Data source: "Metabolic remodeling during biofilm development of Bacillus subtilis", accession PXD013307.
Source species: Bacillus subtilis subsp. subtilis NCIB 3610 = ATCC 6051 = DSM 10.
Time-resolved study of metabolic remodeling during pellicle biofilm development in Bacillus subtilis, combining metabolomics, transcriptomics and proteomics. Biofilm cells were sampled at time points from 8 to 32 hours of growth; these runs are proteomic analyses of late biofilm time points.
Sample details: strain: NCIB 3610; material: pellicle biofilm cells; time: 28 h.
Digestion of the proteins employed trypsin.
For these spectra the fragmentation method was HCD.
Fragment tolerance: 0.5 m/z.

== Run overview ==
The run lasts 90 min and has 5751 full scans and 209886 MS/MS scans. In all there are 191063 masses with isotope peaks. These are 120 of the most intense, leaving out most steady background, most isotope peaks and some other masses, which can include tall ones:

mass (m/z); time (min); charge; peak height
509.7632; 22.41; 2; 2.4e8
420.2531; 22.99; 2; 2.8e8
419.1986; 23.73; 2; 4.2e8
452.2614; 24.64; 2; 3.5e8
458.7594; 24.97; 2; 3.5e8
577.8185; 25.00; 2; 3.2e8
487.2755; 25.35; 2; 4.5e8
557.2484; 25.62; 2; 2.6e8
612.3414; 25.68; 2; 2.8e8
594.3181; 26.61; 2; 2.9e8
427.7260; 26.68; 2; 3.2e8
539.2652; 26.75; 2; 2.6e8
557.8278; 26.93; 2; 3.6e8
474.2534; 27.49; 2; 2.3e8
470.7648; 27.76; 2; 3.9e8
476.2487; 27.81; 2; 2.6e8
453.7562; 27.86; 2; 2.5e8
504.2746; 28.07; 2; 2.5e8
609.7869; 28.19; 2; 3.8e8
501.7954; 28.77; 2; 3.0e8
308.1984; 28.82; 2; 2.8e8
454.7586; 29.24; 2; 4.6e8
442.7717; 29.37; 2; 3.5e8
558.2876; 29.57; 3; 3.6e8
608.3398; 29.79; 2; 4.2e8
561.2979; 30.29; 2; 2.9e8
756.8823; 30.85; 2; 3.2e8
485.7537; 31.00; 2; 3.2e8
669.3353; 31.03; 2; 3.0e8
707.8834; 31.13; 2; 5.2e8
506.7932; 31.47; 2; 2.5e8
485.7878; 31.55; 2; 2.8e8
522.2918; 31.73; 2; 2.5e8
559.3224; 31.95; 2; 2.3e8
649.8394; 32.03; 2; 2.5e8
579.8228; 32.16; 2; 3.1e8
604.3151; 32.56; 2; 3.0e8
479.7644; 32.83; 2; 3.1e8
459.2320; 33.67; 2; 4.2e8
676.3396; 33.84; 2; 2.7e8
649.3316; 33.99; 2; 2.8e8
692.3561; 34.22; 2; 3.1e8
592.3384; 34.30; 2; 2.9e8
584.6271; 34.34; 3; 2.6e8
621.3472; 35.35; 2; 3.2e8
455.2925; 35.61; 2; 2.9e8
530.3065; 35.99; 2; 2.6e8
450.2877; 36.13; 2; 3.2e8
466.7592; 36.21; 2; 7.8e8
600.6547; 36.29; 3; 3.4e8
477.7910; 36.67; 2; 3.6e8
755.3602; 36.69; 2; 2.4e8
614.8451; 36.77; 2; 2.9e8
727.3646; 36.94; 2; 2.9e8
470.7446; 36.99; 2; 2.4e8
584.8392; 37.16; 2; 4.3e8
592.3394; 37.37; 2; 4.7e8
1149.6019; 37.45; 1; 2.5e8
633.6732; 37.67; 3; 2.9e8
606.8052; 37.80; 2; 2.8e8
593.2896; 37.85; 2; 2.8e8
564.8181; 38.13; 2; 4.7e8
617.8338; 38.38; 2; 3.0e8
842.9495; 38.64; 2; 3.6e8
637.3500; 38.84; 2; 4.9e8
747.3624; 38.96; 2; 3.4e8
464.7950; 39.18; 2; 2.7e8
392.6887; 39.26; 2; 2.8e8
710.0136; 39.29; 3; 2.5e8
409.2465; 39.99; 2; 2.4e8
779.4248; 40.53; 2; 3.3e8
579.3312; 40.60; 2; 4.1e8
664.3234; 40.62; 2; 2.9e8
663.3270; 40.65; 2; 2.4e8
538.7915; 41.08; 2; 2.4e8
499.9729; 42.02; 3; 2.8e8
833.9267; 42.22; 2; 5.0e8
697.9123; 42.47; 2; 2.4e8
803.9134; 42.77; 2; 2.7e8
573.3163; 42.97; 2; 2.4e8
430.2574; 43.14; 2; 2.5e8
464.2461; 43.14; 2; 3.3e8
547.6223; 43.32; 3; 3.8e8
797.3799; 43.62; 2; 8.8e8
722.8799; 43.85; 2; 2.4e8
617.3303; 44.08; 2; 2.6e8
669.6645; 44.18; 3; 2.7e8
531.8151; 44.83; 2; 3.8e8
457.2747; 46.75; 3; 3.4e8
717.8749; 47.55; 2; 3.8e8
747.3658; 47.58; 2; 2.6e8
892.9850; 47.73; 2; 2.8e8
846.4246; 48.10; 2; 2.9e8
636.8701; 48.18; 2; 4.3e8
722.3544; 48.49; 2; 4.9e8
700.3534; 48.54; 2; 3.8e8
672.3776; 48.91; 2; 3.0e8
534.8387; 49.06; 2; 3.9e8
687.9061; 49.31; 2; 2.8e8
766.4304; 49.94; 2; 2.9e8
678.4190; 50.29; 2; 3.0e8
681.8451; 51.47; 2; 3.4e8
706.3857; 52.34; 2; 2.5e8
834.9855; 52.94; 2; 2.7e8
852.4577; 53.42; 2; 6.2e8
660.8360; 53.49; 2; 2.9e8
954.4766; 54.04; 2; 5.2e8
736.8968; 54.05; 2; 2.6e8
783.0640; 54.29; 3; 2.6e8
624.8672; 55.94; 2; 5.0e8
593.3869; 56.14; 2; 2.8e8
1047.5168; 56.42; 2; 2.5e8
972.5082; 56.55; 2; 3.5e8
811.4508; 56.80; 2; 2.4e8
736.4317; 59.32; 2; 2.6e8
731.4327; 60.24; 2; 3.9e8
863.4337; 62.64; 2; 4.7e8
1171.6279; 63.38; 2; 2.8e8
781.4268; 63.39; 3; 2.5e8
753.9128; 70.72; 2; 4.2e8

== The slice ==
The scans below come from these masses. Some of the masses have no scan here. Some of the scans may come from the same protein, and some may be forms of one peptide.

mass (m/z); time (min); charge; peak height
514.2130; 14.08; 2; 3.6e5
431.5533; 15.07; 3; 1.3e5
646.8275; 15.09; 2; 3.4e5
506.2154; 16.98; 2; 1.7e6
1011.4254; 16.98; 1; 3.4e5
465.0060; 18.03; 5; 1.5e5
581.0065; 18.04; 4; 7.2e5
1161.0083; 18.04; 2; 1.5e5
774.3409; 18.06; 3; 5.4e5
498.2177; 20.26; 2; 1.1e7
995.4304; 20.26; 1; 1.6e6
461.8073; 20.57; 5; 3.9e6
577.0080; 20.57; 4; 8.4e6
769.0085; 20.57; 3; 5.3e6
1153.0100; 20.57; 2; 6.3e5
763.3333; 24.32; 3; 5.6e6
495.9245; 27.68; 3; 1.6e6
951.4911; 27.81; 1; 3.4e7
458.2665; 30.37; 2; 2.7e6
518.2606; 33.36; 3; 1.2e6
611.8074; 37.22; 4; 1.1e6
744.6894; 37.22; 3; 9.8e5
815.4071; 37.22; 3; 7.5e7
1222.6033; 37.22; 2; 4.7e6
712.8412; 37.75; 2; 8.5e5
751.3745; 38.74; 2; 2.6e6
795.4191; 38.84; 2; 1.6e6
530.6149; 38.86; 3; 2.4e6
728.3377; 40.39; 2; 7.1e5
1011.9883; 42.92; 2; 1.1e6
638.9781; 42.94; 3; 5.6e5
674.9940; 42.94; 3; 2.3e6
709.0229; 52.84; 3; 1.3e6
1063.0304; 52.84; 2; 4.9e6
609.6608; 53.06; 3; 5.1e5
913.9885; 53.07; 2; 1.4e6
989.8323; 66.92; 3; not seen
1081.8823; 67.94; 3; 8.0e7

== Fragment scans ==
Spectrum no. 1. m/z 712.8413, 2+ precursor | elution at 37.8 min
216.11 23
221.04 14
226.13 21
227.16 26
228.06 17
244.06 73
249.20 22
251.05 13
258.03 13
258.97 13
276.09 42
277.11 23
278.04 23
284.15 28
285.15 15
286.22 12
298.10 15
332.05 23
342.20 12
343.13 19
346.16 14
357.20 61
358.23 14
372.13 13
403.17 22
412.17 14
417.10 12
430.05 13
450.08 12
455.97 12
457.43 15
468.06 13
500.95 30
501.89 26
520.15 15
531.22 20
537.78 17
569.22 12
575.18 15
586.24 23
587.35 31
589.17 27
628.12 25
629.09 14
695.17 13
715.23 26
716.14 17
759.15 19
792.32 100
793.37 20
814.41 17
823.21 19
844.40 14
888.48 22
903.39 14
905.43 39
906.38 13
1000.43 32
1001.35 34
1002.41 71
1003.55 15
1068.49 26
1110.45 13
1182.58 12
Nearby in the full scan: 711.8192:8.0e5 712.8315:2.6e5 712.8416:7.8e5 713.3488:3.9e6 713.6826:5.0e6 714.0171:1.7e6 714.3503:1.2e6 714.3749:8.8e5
Candidates, best first:
1. NELYLPMNSTDK (99%)
Fragment ions: {"a2": 216.11, "b2-H2O": 226.13, "b2": 244.06, "y3-NH3": 346.16, "b3": 357.20, "b3 isotope": 358.23, "y4": 450.08, "b4": 520.15, "y6": 695.17, "y7": 792.32, "y7 isotope": 793.37, "b7-NH3": 844.40, "y8": 905.43, "y8 isotope": 906.38, "y9": 1068.49}

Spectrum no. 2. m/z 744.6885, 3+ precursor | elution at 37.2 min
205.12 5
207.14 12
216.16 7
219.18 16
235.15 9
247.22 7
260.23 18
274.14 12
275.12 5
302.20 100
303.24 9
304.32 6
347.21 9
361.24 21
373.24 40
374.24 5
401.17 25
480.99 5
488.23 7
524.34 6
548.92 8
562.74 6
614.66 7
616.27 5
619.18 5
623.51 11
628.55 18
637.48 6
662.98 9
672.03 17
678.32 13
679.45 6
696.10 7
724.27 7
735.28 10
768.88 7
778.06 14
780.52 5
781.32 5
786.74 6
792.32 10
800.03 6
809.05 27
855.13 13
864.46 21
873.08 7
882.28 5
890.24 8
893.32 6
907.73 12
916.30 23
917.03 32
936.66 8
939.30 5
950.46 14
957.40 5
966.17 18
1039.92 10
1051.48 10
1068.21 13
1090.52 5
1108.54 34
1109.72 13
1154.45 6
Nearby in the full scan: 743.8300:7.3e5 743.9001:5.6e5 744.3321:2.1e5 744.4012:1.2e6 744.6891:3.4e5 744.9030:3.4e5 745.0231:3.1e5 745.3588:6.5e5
Candidates, best first:
1. PGFVSQGGC[Carbamidomethyl]PHGTGTGGPGYTIK (99%)
Fragment ions: {"y2": 260.23, "a3": 274.14, "b3": 302.20, "y3": 361.24, "a4": 373.24, "b4": 401.17, "b5": 488.23, "y4": 524.34, "b11++": 562.74, "b6": 616.27, "y13++": 623.51, "y14-H2O++": 662.98, "y14++": 672.03, "y6": 678.32, "y6 isotope": 679.45, "y7": 735.28, "b17-H2O++": 768.88, "b17++": 778.06, "y16++": 780.52, "y8": 792.32, "y17++": 809.05, "b19++": 855.13, "y18++": 873.08, "b9": 890.24, "y9": 893.32, "y19++": 916.30, "b20++": 936.66, "y10": 950.46, "y20++": 966.17, "y21++": 1039.92, "y11": 1051.48, "y22++": 1068.21, "y12-H2O": 1090.52, "y12": 1108.54, "y12 isotope": 1109.72}

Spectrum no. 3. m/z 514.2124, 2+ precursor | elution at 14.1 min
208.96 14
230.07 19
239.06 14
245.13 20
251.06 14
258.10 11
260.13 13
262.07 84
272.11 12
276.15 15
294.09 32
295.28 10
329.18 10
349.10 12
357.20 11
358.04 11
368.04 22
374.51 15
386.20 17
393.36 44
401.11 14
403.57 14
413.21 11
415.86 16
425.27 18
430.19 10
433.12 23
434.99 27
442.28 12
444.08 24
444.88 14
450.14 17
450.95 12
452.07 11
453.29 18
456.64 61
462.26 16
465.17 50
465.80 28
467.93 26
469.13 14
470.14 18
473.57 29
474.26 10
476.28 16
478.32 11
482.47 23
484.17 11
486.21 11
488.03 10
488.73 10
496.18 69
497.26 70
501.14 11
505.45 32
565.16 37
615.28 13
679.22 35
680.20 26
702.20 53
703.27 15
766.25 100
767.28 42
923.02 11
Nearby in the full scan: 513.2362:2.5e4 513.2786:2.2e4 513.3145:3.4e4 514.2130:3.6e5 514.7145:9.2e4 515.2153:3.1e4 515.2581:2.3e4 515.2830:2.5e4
Candidates, best first:
1. NM[Oxidation]SNGDVM[Oxidation]K (99%)
Fragment ions: {"b2": 262.07, "y2": 294.09, "b3": 349.10, "prec-H2O++": 505.45, "y5": 565.16, "y6": 679.22, "y7": 766.25, "y7 isotope": 767.28}

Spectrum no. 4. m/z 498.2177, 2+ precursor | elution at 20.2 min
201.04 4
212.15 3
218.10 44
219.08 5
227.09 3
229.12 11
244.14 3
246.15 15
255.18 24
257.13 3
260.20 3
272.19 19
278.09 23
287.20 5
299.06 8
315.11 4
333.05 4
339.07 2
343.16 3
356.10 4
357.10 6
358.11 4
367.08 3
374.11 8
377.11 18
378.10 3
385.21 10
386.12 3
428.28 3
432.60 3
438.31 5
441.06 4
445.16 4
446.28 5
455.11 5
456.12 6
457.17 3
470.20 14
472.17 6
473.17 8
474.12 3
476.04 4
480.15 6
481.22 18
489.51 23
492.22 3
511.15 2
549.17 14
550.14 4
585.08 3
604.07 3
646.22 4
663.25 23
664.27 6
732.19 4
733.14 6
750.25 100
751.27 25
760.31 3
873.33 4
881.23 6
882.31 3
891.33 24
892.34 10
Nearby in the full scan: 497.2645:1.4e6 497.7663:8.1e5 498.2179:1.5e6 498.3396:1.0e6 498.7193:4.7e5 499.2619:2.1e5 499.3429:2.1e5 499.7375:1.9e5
Candidates, best first:
1. NMSNGDVMK (99%)
Fragment ions: {"a2": 218.10, "b2-NH3": 229.12, "b2": 246.15, "y2": 278.09, "b3-H2O": 315.11, "b3": 333.05, "y3": 377.11, "y3 isotope": 378.10, "y4": 492.22, "y5": 549.17, "y5 isotope": 550.14, "y6-NH3": 646.22, "y6": 663.25, "y6 isotope": 664.27, "y7-H2O": 732.19, "y7": 750.25, "y7 isotope": 751.27, "y8": 881.23, "y8 isotope": 882.31}

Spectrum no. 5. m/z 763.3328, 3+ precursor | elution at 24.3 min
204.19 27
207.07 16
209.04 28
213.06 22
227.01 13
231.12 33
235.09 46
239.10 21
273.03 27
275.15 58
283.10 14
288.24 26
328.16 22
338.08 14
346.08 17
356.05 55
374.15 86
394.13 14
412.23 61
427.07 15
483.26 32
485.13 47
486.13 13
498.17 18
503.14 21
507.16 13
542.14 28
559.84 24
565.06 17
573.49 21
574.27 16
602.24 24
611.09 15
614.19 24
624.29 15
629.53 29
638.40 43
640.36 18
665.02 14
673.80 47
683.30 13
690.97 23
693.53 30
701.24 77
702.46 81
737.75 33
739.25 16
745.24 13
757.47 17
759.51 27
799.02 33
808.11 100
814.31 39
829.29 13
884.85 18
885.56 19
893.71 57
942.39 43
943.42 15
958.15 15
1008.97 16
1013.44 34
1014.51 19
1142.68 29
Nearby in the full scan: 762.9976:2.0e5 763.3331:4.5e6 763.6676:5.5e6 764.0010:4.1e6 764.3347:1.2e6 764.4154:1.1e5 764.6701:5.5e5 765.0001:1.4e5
Candidates, best first:
1. C[Pyro-carbamidomethyl]ETEGNPHTHEAGALSMAHAGK (75%)
Fragment ions: {"y2": 204.19, "b2": 273.03, "y3": 275.15, "a3": 346.08, "b3-H2O": 356.05, "b3": 374.15, "y4-H2O": 394.13, "y4": 412.23, "y5": 483.26, "b4-H2O": 485.13, "b4-H2O isotope": 486.13, "b4": 503.14, "y11++": 507.16, "b5-H2O": 542.14, "y6": 614.19, "b11++": 638.40, "y13++": 640.36, "b12++": 673.80, "y7-H2O": 683.30, "y14++": 690.97, "y7": 701.24, "b13++": 702.46, "b14++": 737.75, "prec-H2O+++": 757.47, "y15++": 759.51, "y16++": 808.11, "y8": 814.31, "y9": 885.56, "y18++": 893.71, "y10": 942.39, "y10 isotope": 943.42, "y19++": 958.15, "y11": 1013.44, "y11 isotope": 1014.51, "y12": 1142.68}

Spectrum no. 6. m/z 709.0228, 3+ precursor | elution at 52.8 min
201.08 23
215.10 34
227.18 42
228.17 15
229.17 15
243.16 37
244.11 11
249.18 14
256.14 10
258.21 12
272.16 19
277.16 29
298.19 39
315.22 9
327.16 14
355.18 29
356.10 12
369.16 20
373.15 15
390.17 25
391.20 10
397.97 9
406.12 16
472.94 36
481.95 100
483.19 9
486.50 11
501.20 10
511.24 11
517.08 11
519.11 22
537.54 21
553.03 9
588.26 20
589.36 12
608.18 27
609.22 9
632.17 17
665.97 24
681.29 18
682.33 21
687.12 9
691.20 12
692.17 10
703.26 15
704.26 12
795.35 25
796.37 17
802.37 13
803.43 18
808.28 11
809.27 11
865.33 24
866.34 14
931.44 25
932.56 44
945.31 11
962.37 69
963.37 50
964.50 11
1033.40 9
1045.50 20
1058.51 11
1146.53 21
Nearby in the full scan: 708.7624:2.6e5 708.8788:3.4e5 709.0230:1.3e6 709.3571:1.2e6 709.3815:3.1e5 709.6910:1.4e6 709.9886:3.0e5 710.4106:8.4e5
Candidates, best first:
1. IEFELYPEAAPGTVANFEK (99%)
Fragment ions: {"a2": 215.10, "b2": 243.16, "b3": 390.17, "y3-NH3": 406.12, "y9++": 481.95, "b4-H2O": 501.20, "y10++": 517.08, "b4": 519.11, "y11++": 553.03, "y5": 608.18, "y5 isotope": 609.22, "b5": 632.17, "y13++": 665.97, "prec-H2O+++": 703.26, "b6": 795.35, "b6 isotope": 796.37, "y7": 808.28, "y8": 865.33, "y8 isotope": 866.34, "y9": 962.37, "y9 isotope": 963.37, "y10": 1033.40}

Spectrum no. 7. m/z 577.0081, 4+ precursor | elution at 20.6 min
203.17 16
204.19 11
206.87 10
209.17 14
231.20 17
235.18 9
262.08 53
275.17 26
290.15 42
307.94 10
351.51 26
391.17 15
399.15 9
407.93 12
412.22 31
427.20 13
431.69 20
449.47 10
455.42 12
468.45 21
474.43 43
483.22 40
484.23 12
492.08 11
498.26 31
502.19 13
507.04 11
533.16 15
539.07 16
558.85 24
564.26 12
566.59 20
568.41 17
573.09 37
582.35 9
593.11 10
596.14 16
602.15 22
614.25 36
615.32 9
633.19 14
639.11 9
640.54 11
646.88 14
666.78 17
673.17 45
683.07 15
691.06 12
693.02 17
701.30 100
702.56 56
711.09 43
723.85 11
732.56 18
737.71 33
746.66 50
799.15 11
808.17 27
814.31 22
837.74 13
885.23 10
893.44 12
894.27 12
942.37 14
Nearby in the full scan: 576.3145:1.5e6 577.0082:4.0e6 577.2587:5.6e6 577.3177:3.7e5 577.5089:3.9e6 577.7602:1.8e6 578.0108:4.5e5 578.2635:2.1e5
Candidates, best first:
1. C[Carbamidomethyl]ETEGNPHTHEAGALSMAHAGK (99%)
Fragment ions: {"a2": 262.08, "y3": 275.17, "b2": 290.15, "b3": 391.17, "y4": 412.22, "b13+++": 474.43, "y5": 483.22, "y5 isotope": 484.23, "b14+++ or y11-H2O++": 498.26, "b10++": 582.35, "y6": 614.25, "y6 isotope": 615.32, "y13++": 640.54, "b11++": 646.88, "b6-H2O or b12-H2O++": 673.17, "y14++ or b6": 691.06, "y7": 701.30, "b13++": 711.09, "b14++": 746.66, "y16++": 808.17, "y8": 814.31, "y18++": 893.44, "y10": 942.37}

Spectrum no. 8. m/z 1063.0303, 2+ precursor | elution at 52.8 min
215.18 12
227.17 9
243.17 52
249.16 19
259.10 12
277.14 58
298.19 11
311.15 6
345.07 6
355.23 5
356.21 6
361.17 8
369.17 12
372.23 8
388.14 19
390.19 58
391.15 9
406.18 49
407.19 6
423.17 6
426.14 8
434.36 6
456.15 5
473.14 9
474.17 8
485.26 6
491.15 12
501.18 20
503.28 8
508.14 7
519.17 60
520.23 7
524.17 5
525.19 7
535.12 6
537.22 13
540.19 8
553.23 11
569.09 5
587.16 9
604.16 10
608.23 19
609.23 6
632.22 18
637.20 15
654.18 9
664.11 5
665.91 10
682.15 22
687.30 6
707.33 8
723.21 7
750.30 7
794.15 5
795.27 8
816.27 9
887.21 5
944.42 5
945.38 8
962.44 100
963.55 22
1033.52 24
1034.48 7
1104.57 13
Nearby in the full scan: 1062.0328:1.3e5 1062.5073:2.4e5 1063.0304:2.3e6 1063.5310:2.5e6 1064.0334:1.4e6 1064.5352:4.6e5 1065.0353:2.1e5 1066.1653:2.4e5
Same neutral mass as scan 6, at another charge and at about the same time. Recurring here: that scan's b4, b5, b6, y5, y9, y10, y11++ and y13++.
Candidates, best first:
1. IEFELYPEAAPGTVANFEK (99%)
Fragment ions: {"a2": 215.18, "b2": 243.17, "y2-NH3": 259.10, "b3-H2O": 372.23, "b3": 390.19, "b3 isotope": 391.15, "y3-NH3": 406.18, "y3-NH3 isotope": 407.19, "y3": 423.17, "a4": 491.15, "b4-H2O": 501.18, "b4": 519.17, "y4": 537.22, "y11++": 553.23, "y5": 608.23, "y5 isotope": 609.23, "b5": 632.22, "y13++": 665.91, "y6": 707.33, "b6": 795.27, "y9-H2O": 944.42, "y9-NH3": 945.38, "y9": 962.44, "y9 isotope": 963.55, "y10": 1033.52, "y10 isotope": 1034.48, "y11": 1104.57}

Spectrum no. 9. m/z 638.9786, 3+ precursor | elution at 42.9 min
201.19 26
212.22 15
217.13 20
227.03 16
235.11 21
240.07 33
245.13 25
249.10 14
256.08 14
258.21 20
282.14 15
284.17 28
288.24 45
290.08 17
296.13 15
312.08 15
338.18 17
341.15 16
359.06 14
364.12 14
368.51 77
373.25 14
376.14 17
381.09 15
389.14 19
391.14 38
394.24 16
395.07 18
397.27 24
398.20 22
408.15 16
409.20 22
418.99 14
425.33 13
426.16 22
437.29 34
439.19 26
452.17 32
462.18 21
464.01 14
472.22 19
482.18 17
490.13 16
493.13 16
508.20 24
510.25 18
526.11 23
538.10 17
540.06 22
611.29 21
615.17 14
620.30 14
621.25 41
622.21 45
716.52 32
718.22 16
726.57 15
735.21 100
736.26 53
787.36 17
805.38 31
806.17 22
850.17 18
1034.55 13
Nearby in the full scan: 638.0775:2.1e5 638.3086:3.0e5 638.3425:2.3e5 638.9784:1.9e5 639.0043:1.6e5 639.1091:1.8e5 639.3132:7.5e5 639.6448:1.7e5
Candidates, best first:
1. VTVHPTLGMEDPWNYR (99%)
Fragment ions: {"b2": 201.19, "b3-H2O": 282.14, "y2": 338.18, "y5++": 368.51, "b4": 437.29, "y3": 452.17, "y4-H2O": 620.30, "y5": 735.21, "y5 isotope": 736.26, "b8": 805.38, "y6": 850.17}

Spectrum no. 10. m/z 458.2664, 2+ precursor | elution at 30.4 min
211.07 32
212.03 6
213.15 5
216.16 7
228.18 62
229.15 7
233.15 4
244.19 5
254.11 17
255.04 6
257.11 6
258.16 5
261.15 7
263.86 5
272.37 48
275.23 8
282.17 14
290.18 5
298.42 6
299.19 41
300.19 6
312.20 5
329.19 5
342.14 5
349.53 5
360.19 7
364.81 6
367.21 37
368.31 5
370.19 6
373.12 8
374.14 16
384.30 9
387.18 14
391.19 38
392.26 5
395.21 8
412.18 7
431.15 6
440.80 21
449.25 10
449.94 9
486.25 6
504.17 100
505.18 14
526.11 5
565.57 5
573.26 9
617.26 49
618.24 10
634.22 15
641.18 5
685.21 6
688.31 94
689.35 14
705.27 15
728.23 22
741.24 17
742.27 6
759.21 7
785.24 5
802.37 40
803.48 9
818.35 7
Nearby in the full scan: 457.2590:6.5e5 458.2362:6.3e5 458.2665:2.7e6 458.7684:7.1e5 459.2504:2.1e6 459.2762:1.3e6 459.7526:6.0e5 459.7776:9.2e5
Candidates, best first:
1. LNALITDR (99%)
Fragment ions: {"b2-NH3": 211.07, "b2": 228.18, "b3-NH3": 282.17, "y2": 290.18, "b3": 299.19, "y3-H2O": 373.12, "y3-NH3": 374.14, "y3": 391.19, "y3 isotope": 392.26, "b4-NH3": 395.21, "b4": 412.18, "prec-H2O++": 449.25, "y4-H2O": 486.25, "y4": 504.17, "y4 isotope": 505.18, "y5": 617.26, "y5 isotope": 618.24, "y6": 688.31, "y6 isotope": 689.35, "b7": 741.24, "b7 isotope": 742.27, "y7": 802.37, "y7 isotope": 803.48}

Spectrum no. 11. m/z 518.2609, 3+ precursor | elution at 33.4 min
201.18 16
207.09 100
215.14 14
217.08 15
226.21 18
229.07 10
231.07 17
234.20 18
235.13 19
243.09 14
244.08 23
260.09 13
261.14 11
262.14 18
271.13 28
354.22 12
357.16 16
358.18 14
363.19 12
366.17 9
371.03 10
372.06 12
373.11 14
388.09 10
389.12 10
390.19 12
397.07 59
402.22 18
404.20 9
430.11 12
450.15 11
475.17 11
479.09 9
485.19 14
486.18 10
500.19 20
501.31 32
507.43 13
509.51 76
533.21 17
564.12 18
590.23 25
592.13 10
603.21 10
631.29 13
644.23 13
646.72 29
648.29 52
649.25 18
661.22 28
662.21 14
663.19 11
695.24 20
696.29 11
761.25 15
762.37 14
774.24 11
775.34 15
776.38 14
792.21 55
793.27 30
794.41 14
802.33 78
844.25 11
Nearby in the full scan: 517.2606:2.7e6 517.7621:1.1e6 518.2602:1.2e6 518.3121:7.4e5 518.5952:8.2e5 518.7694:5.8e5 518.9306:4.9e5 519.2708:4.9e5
Relative to scan 1, the neutral mass is about 128.09 Da heavier. Shared peaks include scan 1's y4, y6 and y7. Moved by the same mass: scan 1's b2 to 372.06 (b3 here), b3 to 485.19 (b4 here), b4 to 648.29 (b5 here).
Candidates, best first:
1. KNELYLPMNSTDK (99%)
Fragment ions: {"a2": 215.14, "b2 or b4++": 243.09, "y2-H2O": 244.08, "y2": 262.14, "y3": 363.19, "b3": 372.06, "y7++": 397.07, "y4": 450.15, "b4": 485.19, "y5": 564.12, "b5-NH3": 631.29, "b5": 648.29, "b5 isotope": 649.25, "y6": 695.24, "y6 isotope": 696.29, "b6": 761.25, "y7": 792.21, "y7 isotope": 793.27}

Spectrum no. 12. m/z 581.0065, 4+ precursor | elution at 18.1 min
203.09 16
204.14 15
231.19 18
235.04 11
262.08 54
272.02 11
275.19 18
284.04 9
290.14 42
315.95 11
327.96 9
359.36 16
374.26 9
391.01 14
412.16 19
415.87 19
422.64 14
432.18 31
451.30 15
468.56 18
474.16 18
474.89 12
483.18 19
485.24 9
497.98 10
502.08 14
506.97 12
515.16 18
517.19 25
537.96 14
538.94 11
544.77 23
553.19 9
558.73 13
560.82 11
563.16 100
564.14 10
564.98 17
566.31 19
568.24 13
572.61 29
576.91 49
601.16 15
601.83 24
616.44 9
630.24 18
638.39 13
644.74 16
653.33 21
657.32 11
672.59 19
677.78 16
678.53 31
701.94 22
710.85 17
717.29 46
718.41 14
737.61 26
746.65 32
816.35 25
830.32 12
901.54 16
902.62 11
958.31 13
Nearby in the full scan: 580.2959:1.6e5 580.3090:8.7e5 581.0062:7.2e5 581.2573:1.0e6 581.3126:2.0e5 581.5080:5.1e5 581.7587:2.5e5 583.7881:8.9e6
Relative to scan 7, this peptide measures about 15.99 Da heavier. Recurring here: that scan's b2, b3, b13++, b14++, y3, y4 and y5. Moved by the same mass: scan 7's y6 to 630.24, y7 to 717.29, y8 to 830.32, y10 to 958.31.
Candidates, best first:
1. C[Carbamidomethyl]ETEGNPHTHEAGALSM[Oxidation]AHAGK (99%)
Fragment ions: {"a2": 262.08, "b2-H2O": 272.02, "y3": 275.19, "b2": 290.14, "b3": 391.01, "y4": 412.16, "y5": 483.18, "b4-H2O": 502.08, "y11++": 515.16, "y6": 630.24, "b13++": 710.85, "y7": 717.29, "y7 isotope": 718.41, "b14++": 746.65, "y8": 830.32, "y9 or y18++": 901.54, "y10": 958.31}

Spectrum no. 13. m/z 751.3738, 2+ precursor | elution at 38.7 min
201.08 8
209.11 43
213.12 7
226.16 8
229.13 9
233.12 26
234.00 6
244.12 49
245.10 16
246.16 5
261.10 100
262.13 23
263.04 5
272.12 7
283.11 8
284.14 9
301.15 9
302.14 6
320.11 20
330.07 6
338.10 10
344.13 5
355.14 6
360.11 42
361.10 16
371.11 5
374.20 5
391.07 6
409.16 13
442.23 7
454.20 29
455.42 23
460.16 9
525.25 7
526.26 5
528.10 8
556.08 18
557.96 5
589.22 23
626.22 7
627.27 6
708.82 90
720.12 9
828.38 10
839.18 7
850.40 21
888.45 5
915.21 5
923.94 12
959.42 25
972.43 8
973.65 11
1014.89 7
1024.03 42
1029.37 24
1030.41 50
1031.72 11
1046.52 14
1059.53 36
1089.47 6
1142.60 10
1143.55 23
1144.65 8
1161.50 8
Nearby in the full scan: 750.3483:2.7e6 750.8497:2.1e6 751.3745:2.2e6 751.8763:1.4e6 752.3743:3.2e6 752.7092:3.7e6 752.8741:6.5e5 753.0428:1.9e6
Candidates, best first:
1. MEVLGGC[Carbamidomethyl]ETAPLPK (99%)
Fragment ions: {"y2-H2O": 226.16, "a2": 233.12, "y2": 244.12, "b2": 261.10, "b3": 360.11, "y4": 454.20, "y5": 525.25, "y6": 626.22, "b9-H2O": 959.42, "y9": 972.43, "y10": 1029.37, "b10-H2O": 1030.41, "y11": 1142.60}

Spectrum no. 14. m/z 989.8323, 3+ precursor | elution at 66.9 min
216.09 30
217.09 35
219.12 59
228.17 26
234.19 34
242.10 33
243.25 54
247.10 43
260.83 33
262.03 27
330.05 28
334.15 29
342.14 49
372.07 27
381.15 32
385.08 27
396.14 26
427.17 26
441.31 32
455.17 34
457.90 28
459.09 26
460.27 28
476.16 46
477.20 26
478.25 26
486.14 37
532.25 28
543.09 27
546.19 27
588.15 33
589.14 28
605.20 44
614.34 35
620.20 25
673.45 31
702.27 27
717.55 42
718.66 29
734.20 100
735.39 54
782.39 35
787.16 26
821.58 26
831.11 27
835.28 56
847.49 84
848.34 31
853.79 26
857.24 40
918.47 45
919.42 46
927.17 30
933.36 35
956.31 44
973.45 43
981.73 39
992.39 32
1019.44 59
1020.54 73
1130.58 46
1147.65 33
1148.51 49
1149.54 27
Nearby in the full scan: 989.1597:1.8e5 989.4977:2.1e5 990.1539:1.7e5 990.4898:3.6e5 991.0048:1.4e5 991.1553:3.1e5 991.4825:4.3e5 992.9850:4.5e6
Candidates, best first:
1. KNELYLPMNSTDKESAINFLTGPAADK (45%)
Fragment ions: {"b2 or b4++": 243.25, "b3": 372.07, "y9++": 460.27, "y14++": 717.55, "y9": 919.42, "y18++": 933.36}

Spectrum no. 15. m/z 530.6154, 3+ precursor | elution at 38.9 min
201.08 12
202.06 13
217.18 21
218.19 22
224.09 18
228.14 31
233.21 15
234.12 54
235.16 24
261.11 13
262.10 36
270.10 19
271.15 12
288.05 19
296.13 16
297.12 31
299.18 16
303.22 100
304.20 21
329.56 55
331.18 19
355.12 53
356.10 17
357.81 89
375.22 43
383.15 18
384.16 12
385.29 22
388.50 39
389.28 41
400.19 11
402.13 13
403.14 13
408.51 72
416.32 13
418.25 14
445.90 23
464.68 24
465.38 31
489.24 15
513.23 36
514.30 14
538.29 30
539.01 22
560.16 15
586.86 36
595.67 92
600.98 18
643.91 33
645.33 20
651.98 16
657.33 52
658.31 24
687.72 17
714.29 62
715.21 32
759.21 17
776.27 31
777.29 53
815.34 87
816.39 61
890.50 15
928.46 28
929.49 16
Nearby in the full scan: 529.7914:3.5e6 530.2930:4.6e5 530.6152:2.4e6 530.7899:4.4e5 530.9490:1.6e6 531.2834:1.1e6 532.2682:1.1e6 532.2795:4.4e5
Candidates, best first:
1. ESAINFLTGPAADKR (99%)
Fragment ions: {"b2": 217.18, "b3-H2O": 270.10, "b3": 288.05, "y2": 303.22, "y7++": 357.81, "b4-H2O": 383.15, "b7++": 388.50, "y3-H2O": 400.19, "y8++": 408.51, "y3": 418.25, "y9++": 464.68, "y4": 489.24, "y10++": 538.29, "y5": 560.16, "b12++": 586.86, "y11++": 595.67, "b6-NH3": 645.33, "y12++": 651.98, "y6": 657.33, "y6 isotope": 658.31, "y13++": 687.72, "y7": 714.29, "y7 isotope": 715.21, "y8": 815.34, "y9": 928.46, "y9 isotope": 929.49}

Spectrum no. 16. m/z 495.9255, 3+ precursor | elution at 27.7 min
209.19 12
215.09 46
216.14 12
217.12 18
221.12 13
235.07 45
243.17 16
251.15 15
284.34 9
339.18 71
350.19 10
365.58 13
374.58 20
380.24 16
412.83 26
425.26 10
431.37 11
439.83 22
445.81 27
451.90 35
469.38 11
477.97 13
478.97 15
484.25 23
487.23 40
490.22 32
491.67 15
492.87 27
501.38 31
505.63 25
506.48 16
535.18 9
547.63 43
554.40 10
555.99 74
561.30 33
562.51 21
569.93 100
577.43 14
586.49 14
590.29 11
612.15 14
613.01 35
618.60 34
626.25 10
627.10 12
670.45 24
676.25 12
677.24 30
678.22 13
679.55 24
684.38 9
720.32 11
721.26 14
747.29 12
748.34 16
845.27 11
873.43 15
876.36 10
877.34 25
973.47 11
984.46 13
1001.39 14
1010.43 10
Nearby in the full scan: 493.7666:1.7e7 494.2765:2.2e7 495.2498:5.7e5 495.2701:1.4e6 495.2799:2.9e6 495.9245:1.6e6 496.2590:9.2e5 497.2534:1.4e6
Candidates, best first:
1. KWNRPGYVHLTD (99%)
Fragment ions: {"b3++": 215.09, "y2-H2O": 217.12, "y2": 235.07, "b7++ or b11+++": 451.90, "prec-H2O+++": 490.22, "b8++": 501.38, "b9++": 569.93, "y10++": 586.49, "b10++": 626.25, "b11++": 677.24, "y11++": 679.55, "y6": 747.29, "b8": 1001.39}

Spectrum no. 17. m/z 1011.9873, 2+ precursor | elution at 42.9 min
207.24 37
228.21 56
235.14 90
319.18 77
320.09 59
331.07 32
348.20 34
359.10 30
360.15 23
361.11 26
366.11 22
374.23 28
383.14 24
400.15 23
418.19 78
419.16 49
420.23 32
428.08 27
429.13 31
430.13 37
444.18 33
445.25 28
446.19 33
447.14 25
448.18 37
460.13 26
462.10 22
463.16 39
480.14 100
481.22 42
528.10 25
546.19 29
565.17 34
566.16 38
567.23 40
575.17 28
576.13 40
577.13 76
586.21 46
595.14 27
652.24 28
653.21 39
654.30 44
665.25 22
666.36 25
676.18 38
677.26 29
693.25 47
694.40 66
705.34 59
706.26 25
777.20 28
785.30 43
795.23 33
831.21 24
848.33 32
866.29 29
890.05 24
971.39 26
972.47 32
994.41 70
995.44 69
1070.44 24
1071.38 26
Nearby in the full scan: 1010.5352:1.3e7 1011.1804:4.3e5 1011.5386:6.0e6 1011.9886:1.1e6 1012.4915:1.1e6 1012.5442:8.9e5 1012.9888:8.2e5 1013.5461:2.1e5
Candidates, best first:
1. DTGGSQFFIVHEPQPHLN (99%)
Fragment ions: {"b4": 331.07, "y3-NH3": 366.11, "y3": 383.14, "b5-H2O": 400.15, "b5": 418.19, "y4-H2O": 462.10, "y4": 480.14, "y4 isotope": 481.22, "b6-H2O": 528.10, "b6": 546.19, "a7": 665.25, "b7": 693.25, "y6": 705.34, "y6 isotope": 706.26, "y8": 971.39, "y9": 1070.44}

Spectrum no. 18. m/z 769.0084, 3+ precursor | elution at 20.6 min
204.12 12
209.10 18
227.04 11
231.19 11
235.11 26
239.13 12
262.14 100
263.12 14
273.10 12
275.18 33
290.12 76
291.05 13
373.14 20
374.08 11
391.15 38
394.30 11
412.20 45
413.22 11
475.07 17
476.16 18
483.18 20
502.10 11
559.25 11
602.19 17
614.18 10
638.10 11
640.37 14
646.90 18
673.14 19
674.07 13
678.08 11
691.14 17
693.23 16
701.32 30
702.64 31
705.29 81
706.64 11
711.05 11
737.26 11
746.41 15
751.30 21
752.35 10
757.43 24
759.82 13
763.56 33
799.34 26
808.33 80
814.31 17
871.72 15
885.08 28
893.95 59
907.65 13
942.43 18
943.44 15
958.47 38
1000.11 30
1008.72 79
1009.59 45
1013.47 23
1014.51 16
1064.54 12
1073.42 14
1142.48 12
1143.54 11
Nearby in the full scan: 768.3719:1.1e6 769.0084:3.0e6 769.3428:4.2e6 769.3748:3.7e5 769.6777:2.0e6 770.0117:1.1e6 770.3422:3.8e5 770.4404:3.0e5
The same neutral mass as scan 7, at another charge and at about the same time. Shared peaks include scan 7's y4, y5, y6, y7, y8, y10, y13++ and y16++.
Candidates, best first:
1. C[Carbamidomethyl]ETEGNPHTHEAGALSMAHAGK (99%)
Fragment ions: {"y2": 204.12, "a2": 262.14, "y3": 275.18, "b2": 290.12, "b3-H2O": 373.14, "b3": 391.15, "y4": 412.20, "y4 isotope": 413.22, "y5": 483.18, "b4-H2O": 502.10, "y6": 614.18, "y13++": 640.37, "b11++": 646.90, "b6 or y14++": 691.14, "y7": 701.32, "b13++": 711.05, "b14-H2O++": 737.26, "b14++": 746.41, "y15++": 759.82, "y16++": 808.33, "y8": 814.31, "y10": 942.43, "y20++": 1008.72, "y11": 1013.47, "y11 isotope": 1014.51, "y21++": 1073.42, "y12": 1142.48, "y12 isotope": 1143.54}

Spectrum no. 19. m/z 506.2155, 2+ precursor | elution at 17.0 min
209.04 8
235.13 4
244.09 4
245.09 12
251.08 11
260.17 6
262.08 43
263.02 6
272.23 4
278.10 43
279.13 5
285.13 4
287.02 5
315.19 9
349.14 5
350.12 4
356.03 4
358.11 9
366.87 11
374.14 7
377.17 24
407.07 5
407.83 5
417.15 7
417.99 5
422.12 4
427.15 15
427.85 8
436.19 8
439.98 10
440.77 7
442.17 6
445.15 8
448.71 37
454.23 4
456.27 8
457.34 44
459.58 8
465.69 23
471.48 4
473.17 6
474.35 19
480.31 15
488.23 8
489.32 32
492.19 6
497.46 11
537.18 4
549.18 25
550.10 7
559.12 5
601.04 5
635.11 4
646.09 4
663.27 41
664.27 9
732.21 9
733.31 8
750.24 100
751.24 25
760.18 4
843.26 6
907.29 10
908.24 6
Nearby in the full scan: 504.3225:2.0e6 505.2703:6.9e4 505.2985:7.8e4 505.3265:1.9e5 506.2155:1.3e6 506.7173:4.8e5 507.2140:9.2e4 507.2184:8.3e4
Compared with scan 3, the neutral mass is about 15.99 Da lighter. The peaks in common include that scan's b2 and b3. Shifted by that mass: that scan's y2 to 278.10, y5 to 549.18, y6 to 663.27, y7 to 750.24.
Candidates, best first:
1. NM[Oxidation]SNGDVMK (99%)
Fragment ions: {"b2-H2O": 244.09, "b2-NH3": 245.09, "y2-H2O": 260.17, "b2": 262.08, "y2": 278.10, "b3": 349.14, "y3": 377.17, "b4-H2O": 445.15, "prec-H2O++": 497.46, "y5": 549.18, "y5 isotope": 550.10, "b6": 635.11, "y6": 663.27, "y6 isotope": 664.27, "y7": 750.24, "y7 isotope": 751.24}

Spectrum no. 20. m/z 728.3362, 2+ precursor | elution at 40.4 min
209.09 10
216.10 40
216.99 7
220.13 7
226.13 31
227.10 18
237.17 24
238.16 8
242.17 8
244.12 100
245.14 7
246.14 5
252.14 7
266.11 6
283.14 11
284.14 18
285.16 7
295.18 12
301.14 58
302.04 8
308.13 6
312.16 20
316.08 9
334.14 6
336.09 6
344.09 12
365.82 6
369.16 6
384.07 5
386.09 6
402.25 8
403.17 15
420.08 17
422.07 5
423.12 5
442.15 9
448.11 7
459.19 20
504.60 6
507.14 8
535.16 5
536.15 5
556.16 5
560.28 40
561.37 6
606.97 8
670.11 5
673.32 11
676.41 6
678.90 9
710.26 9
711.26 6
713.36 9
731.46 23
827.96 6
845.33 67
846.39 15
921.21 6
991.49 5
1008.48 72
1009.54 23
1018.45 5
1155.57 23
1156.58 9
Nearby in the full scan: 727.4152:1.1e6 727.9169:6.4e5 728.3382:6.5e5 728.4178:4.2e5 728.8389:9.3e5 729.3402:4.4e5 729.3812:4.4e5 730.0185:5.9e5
Candidates, best first:
1. NEGFYDGLTFHR (99%)
Fragment ions: {"a2": 216.10, "b2-H2O": 226.13, "b2": 244.12, "b3-H2O": 283.14, "b3-NH3": 284.14, "y2-NH3": 295.18, "b3": 301.14, "y2": 312.16, "y6++": 365.82, "a4": 420.08, "y7++": 423.12, "y3-NH3": 442.15, "b4": 448.11, "y3": 459.19, "y4": 560.28, "y4 isotope": 561.37, "y10++": 606.97, "y5": 673.32, "y6-NH3": 713.36, "y7": 845.33, "y7 isotope": 846.39, "y8-NH3": 991.49, "y8": 1008.48, "y8 isotope": 1009.54, "y9": 1155.57, "y9 isotope": 1156.58}

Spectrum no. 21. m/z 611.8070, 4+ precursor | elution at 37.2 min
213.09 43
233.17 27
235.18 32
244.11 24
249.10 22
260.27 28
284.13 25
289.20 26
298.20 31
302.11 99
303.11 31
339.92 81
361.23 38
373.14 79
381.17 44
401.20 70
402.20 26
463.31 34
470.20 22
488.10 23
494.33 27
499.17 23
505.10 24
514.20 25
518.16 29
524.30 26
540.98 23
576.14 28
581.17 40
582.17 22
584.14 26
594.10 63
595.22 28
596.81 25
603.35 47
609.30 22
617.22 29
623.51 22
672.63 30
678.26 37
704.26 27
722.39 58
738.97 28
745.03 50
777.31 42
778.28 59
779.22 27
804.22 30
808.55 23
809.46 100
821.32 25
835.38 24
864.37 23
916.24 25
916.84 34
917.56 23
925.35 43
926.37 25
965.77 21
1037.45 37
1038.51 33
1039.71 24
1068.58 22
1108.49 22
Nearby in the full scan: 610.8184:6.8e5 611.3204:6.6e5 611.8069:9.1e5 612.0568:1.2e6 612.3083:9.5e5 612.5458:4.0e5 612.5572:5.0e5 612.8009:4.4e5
Against scan 2, the neutral mass is about 212.16 Da heavier. The two peak together, so the shorter may have broken off the longer in the ion source. The peaks in common include that scan's y2, y3, y4, y6, y12, y13++ and y20++. Shifted by that mass: that scan's b3 to 514.20 (b5 here).
Candidates, best first:
1. VIPGFVSQGGC[Carbamidomethyl]PHGTGTGGPGYTIK (99%)
Fragment ions: {"b2": 213.09, "y2": 260.27, "y3": 361.23, "b5": 514.20, "y4": 524.30, "y5": 581.17, "y13++": 623.51, "y6": 678.26, "y19++": 916.84, "y20++": 965.77, "y12": 1108.49}

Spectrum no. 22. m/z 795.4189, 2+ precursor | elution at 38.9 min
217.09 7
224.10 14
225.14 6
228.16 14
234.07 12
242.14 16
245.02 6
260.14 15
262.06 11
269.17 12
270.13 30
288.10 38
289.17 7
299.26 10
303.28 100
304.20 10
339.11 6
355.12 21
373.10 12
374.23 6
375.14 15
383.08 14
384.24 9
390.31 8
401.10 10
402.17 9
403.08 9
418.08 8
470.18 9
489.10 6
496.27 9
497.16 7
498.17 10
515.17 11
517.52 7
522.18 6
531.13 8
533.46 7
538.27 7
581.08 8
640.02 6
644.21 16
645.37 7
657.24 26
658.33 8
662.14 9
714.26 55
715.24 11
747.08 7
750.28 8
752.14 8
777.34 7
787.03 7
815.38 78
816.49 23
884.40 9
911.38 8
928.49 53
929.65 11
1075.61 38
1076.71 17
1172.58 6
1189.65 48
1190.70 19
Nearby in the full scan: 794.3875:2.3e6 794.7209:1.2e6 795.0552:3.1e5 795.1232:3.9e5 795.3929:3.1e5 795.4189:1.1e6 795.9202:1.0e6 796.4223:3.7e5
Same neutral mass as scan 15, in a different charge state and at about the same time. Recurring here: scan 15's b3, y2, y3, y6, y7, y8, y9 and y10++.
Candidates, best first:
1. ESAINFLTGPAADKR (99%)
Fragment ions: {"b2": 217.09, "a3": 260.14, "b3-H2O": 270.13, "b3": 288.10, "y2": 303.28, "a4": 373.10, "b4-H2O": 383.08, "b4": 401.10, "y3": 418.08, "b5-NH3": 498.17, "b5": 515.17, "y10++": 538.27, "b6-H2O": 644.21, "y6": 657.24, "y6 isotope": 658.33, "y7": 714.26, "y7 isotope": 715.24, "y8": 815.38, "y8 isotope": 816.49, "y9": 928.49, "y9 isotope": 929.65, "y10": 1075.61, "y10 isotope": 1076.71, "y11": 1189.65, "y11 isotope": 1190.70}

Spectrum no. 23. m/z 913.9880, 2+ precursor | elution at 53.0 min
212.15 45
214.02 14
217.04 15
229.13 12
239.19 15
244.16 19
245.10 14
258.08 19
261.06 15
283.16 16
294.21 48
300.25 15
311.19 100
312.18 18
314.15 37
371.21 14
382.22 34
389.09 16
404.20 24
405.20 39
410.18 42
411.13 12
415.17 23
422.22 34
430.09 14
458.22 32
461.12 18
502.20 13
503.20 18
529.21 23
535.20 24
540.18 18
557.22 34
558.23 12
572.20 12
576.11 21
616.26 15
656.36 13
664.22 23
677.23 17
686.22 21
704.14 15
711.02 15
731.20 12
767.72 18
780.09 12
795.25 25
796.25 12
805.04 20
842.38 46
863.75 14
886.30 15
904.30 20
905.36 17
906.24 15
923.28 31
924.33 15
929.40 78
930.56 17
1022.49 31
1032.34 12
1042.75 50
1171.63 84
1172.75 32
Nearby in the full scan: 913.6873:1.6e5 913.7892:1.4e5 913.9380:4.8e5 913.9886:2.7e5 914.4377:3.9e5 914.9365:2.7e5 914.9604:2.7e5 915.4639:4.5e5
Candidates, best first:
1. VPNVFVEISPELAQER (99%)
Fragment ions: {"a3": 283.16, "b3": 311.19, "a4": 382.22, "b4": 410.18, "b4 isotope": 411.13, "y3-NH3": 415.17, "y4": 503.20, "a5": 529.21, "b5-NH3": 540.18, "b5": 557.22, "b5 isotope": 558.23, "y5": 616.26, "b6": 656.36, "y7": 842.38, "y8": 929.40, "y8 isotope": 930.56, "y10": 1171.63, "y10 isotope": 1172.75}

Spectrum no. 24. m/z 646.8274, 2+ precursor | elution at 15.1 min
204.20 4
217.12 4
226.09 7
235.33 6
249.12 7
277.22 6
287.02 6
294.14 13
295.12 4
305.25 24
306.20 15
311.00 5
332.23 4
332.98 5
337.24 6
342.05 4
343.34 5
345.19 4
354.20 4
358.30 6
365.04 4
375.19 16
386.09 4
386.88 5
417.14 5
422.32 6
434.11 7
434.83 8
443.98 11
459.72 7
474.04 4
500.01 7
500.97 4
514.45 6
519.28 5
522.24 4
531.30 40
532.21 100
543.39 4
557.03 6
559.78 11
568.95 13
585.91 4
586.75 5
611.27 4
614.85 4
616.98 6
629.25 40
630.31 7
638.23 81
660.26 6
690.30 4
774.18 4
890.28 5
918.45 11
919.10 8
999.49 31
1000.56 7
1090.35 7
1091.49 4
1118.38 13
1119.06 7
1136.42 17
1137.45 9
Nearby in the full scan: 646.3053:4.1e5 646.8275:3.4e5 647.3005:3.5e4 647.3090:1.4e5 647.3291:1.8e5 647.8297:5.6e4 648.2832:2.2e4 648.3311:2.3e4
Candidates, best first:
1. RHPQNGVEAER (99%)
Fragment ions: {"b2-NH3": 277.22, "y2-NH3": 287.02, "b2": 294.14, "y3": 375.19, "b4": 519.28, "b10++ or y10-H2O++": 559.78, "y10++": 568.95, "prec-H2O++": 638.23, "y6": 660.26, "b6": 690.30, "b8": 918.45, "y9": 999.49, "y9 isotope": 1000.56, "b10": 1118.38, "y10": 1136.42, "y10 isotope": 1137.45}

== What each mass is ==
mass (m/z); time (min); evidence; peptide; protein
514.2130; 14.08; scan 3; NM[Oxidation]SNGDVM[Oxidation]K; ppiB
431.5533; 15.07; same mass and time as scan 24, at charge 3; RHPQNGVEAER; yrhE
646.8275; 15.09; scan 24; RHPQNGVEAER; yrhE
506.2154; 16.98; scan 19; NM[Oxidation]SNGDVMK; ppiB
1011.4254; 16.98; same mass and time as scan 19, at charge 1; NM[Oxidation]SNGDVMK; ppiB
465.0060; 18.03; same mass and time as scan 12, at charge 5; C[Carbamidomethyl]ETEGNPHTHEAGALSM[Oxidation]AHAGK; ppiB
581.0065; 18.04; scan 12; C[Carbamidomethyl]ETEGNPHTHEAGALSM[Oxidation]AHAGK; ppiB
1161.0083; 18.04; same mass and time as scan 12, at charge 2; C[Carbamidomethyl]ETEGNPHTHEAGALSM[Oxidation]AHAGK; ppiB
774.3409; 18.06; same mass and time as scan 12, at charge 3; C[Carbamidomethyl]ETEGNPHTHEAGALSM[Oxidation]AHAGK; ppiB
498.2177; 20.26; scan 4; NMSNGDVMK; ppiB
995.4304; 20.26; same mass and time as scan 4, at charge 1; NMSNGDVMK; ppiB
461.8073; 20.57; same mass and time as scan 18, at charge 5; C[Carbamidomethyl]ETEGNPHTHEAGALSMAHAGK; ppiB
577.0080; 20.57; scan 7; C[Carbamidomethyl]ETEGNPHTHEAGALSMAHAGK; ppiB
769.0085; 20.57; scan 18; C[Carbamidomethyl]ETEGNPHTHEAGALSMAHAGK; ppiB
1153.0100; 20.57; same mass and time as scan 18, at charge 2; C[Carbamidomethyl]ETEGNPHTHEAGALSMAHAGK; ppiB
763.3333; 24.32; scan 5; C[Pyro-carbamidomethyl]ETEGNPHTHEAGALSMAHAGK (uncertain); ppiB, if the peptide is right
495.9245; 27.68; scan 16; KWNRPGYVHLTD; yrhE
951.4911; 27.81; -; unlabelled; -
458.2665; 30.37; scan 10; LNALITDR; yrhE
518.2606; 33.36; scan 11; KNELYLPMNSTDK; yrhE
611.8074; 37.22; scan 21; VIPGFVSQGGC[Carbamidomethyl]PHGTGTGGPGYTIK; ppiB
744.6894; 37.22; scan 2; PGFVSQGGC[Carbamidomethyl]PHGTGTGGPGYTIK; ppiB
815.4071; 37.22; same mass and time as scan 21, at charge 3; VIPGFVSQGGC[Carbamidomethyl]PHGTGTGGPGYTIK; ppiB
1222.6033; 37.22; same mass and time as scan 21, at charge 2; VIPGFVSQGGC[Carbamidomethyl]PHGTGTGGPGYTIK; ppiB
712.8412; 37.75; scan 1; NELYLPMNSTDK; yrhE
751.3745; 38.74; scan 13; MEVLGGC[Carbamidomethyl]ETAPLPK; yrhE
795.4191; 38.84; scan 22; ESAINFLTGPAADKR; yrhE
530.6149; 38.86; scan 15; ESAINFLTGPAADKR; yrhE
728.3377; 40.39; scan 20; NEGFYDGLTFHR; ppiB
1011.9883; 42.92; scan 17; DTGGSQFFIVHEPQPHLN; ppiB
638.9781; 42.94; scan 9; VTVHPTLGMEDPWNYR; rlmCD
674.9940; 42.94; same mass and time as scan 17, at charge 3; DTGGSQFFIVHEPQPHLN; ppiB
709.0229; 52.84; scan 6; IEFELYPEAAPGTVANFEK; ppiB
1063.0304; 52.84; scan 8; IEFELYPEAAPGTVANFEK; ppiB
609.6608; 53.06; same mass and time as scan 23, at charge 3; VPNVFVEISPELAQER; yrhE
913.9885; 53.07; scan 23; VPNVFVEISPELAQER; yrhE
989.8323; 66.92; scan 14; KNELYLPMNSTDKESAINFLTGPAADK (only a guess); yrhE, if the peptide is right
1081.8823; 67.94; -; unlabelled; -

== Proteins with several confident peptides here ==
- Scans 1, 10, 11, 13, 15, 16, 22, 23 and 24: 8 peptides of Putative formate dehydrogenase YrhE (yrhE, Q795Y4). These scans cover residues 853-868, 887-894, 897-924, 937-950 and 958-980 of its 980 residues. Scan 14 may belong here too.
- Scans 2, 3, 4, 6, 7, 8, 12, 17, 18, 19, 20 and 21: 7 peptides of Peptidyl-prolyl cis-trans isomerase B (ppiB, P35137). These scans cover residues 14-32, 35-111 and 129-137 of its 143 residues. Scan 5 may belong here too.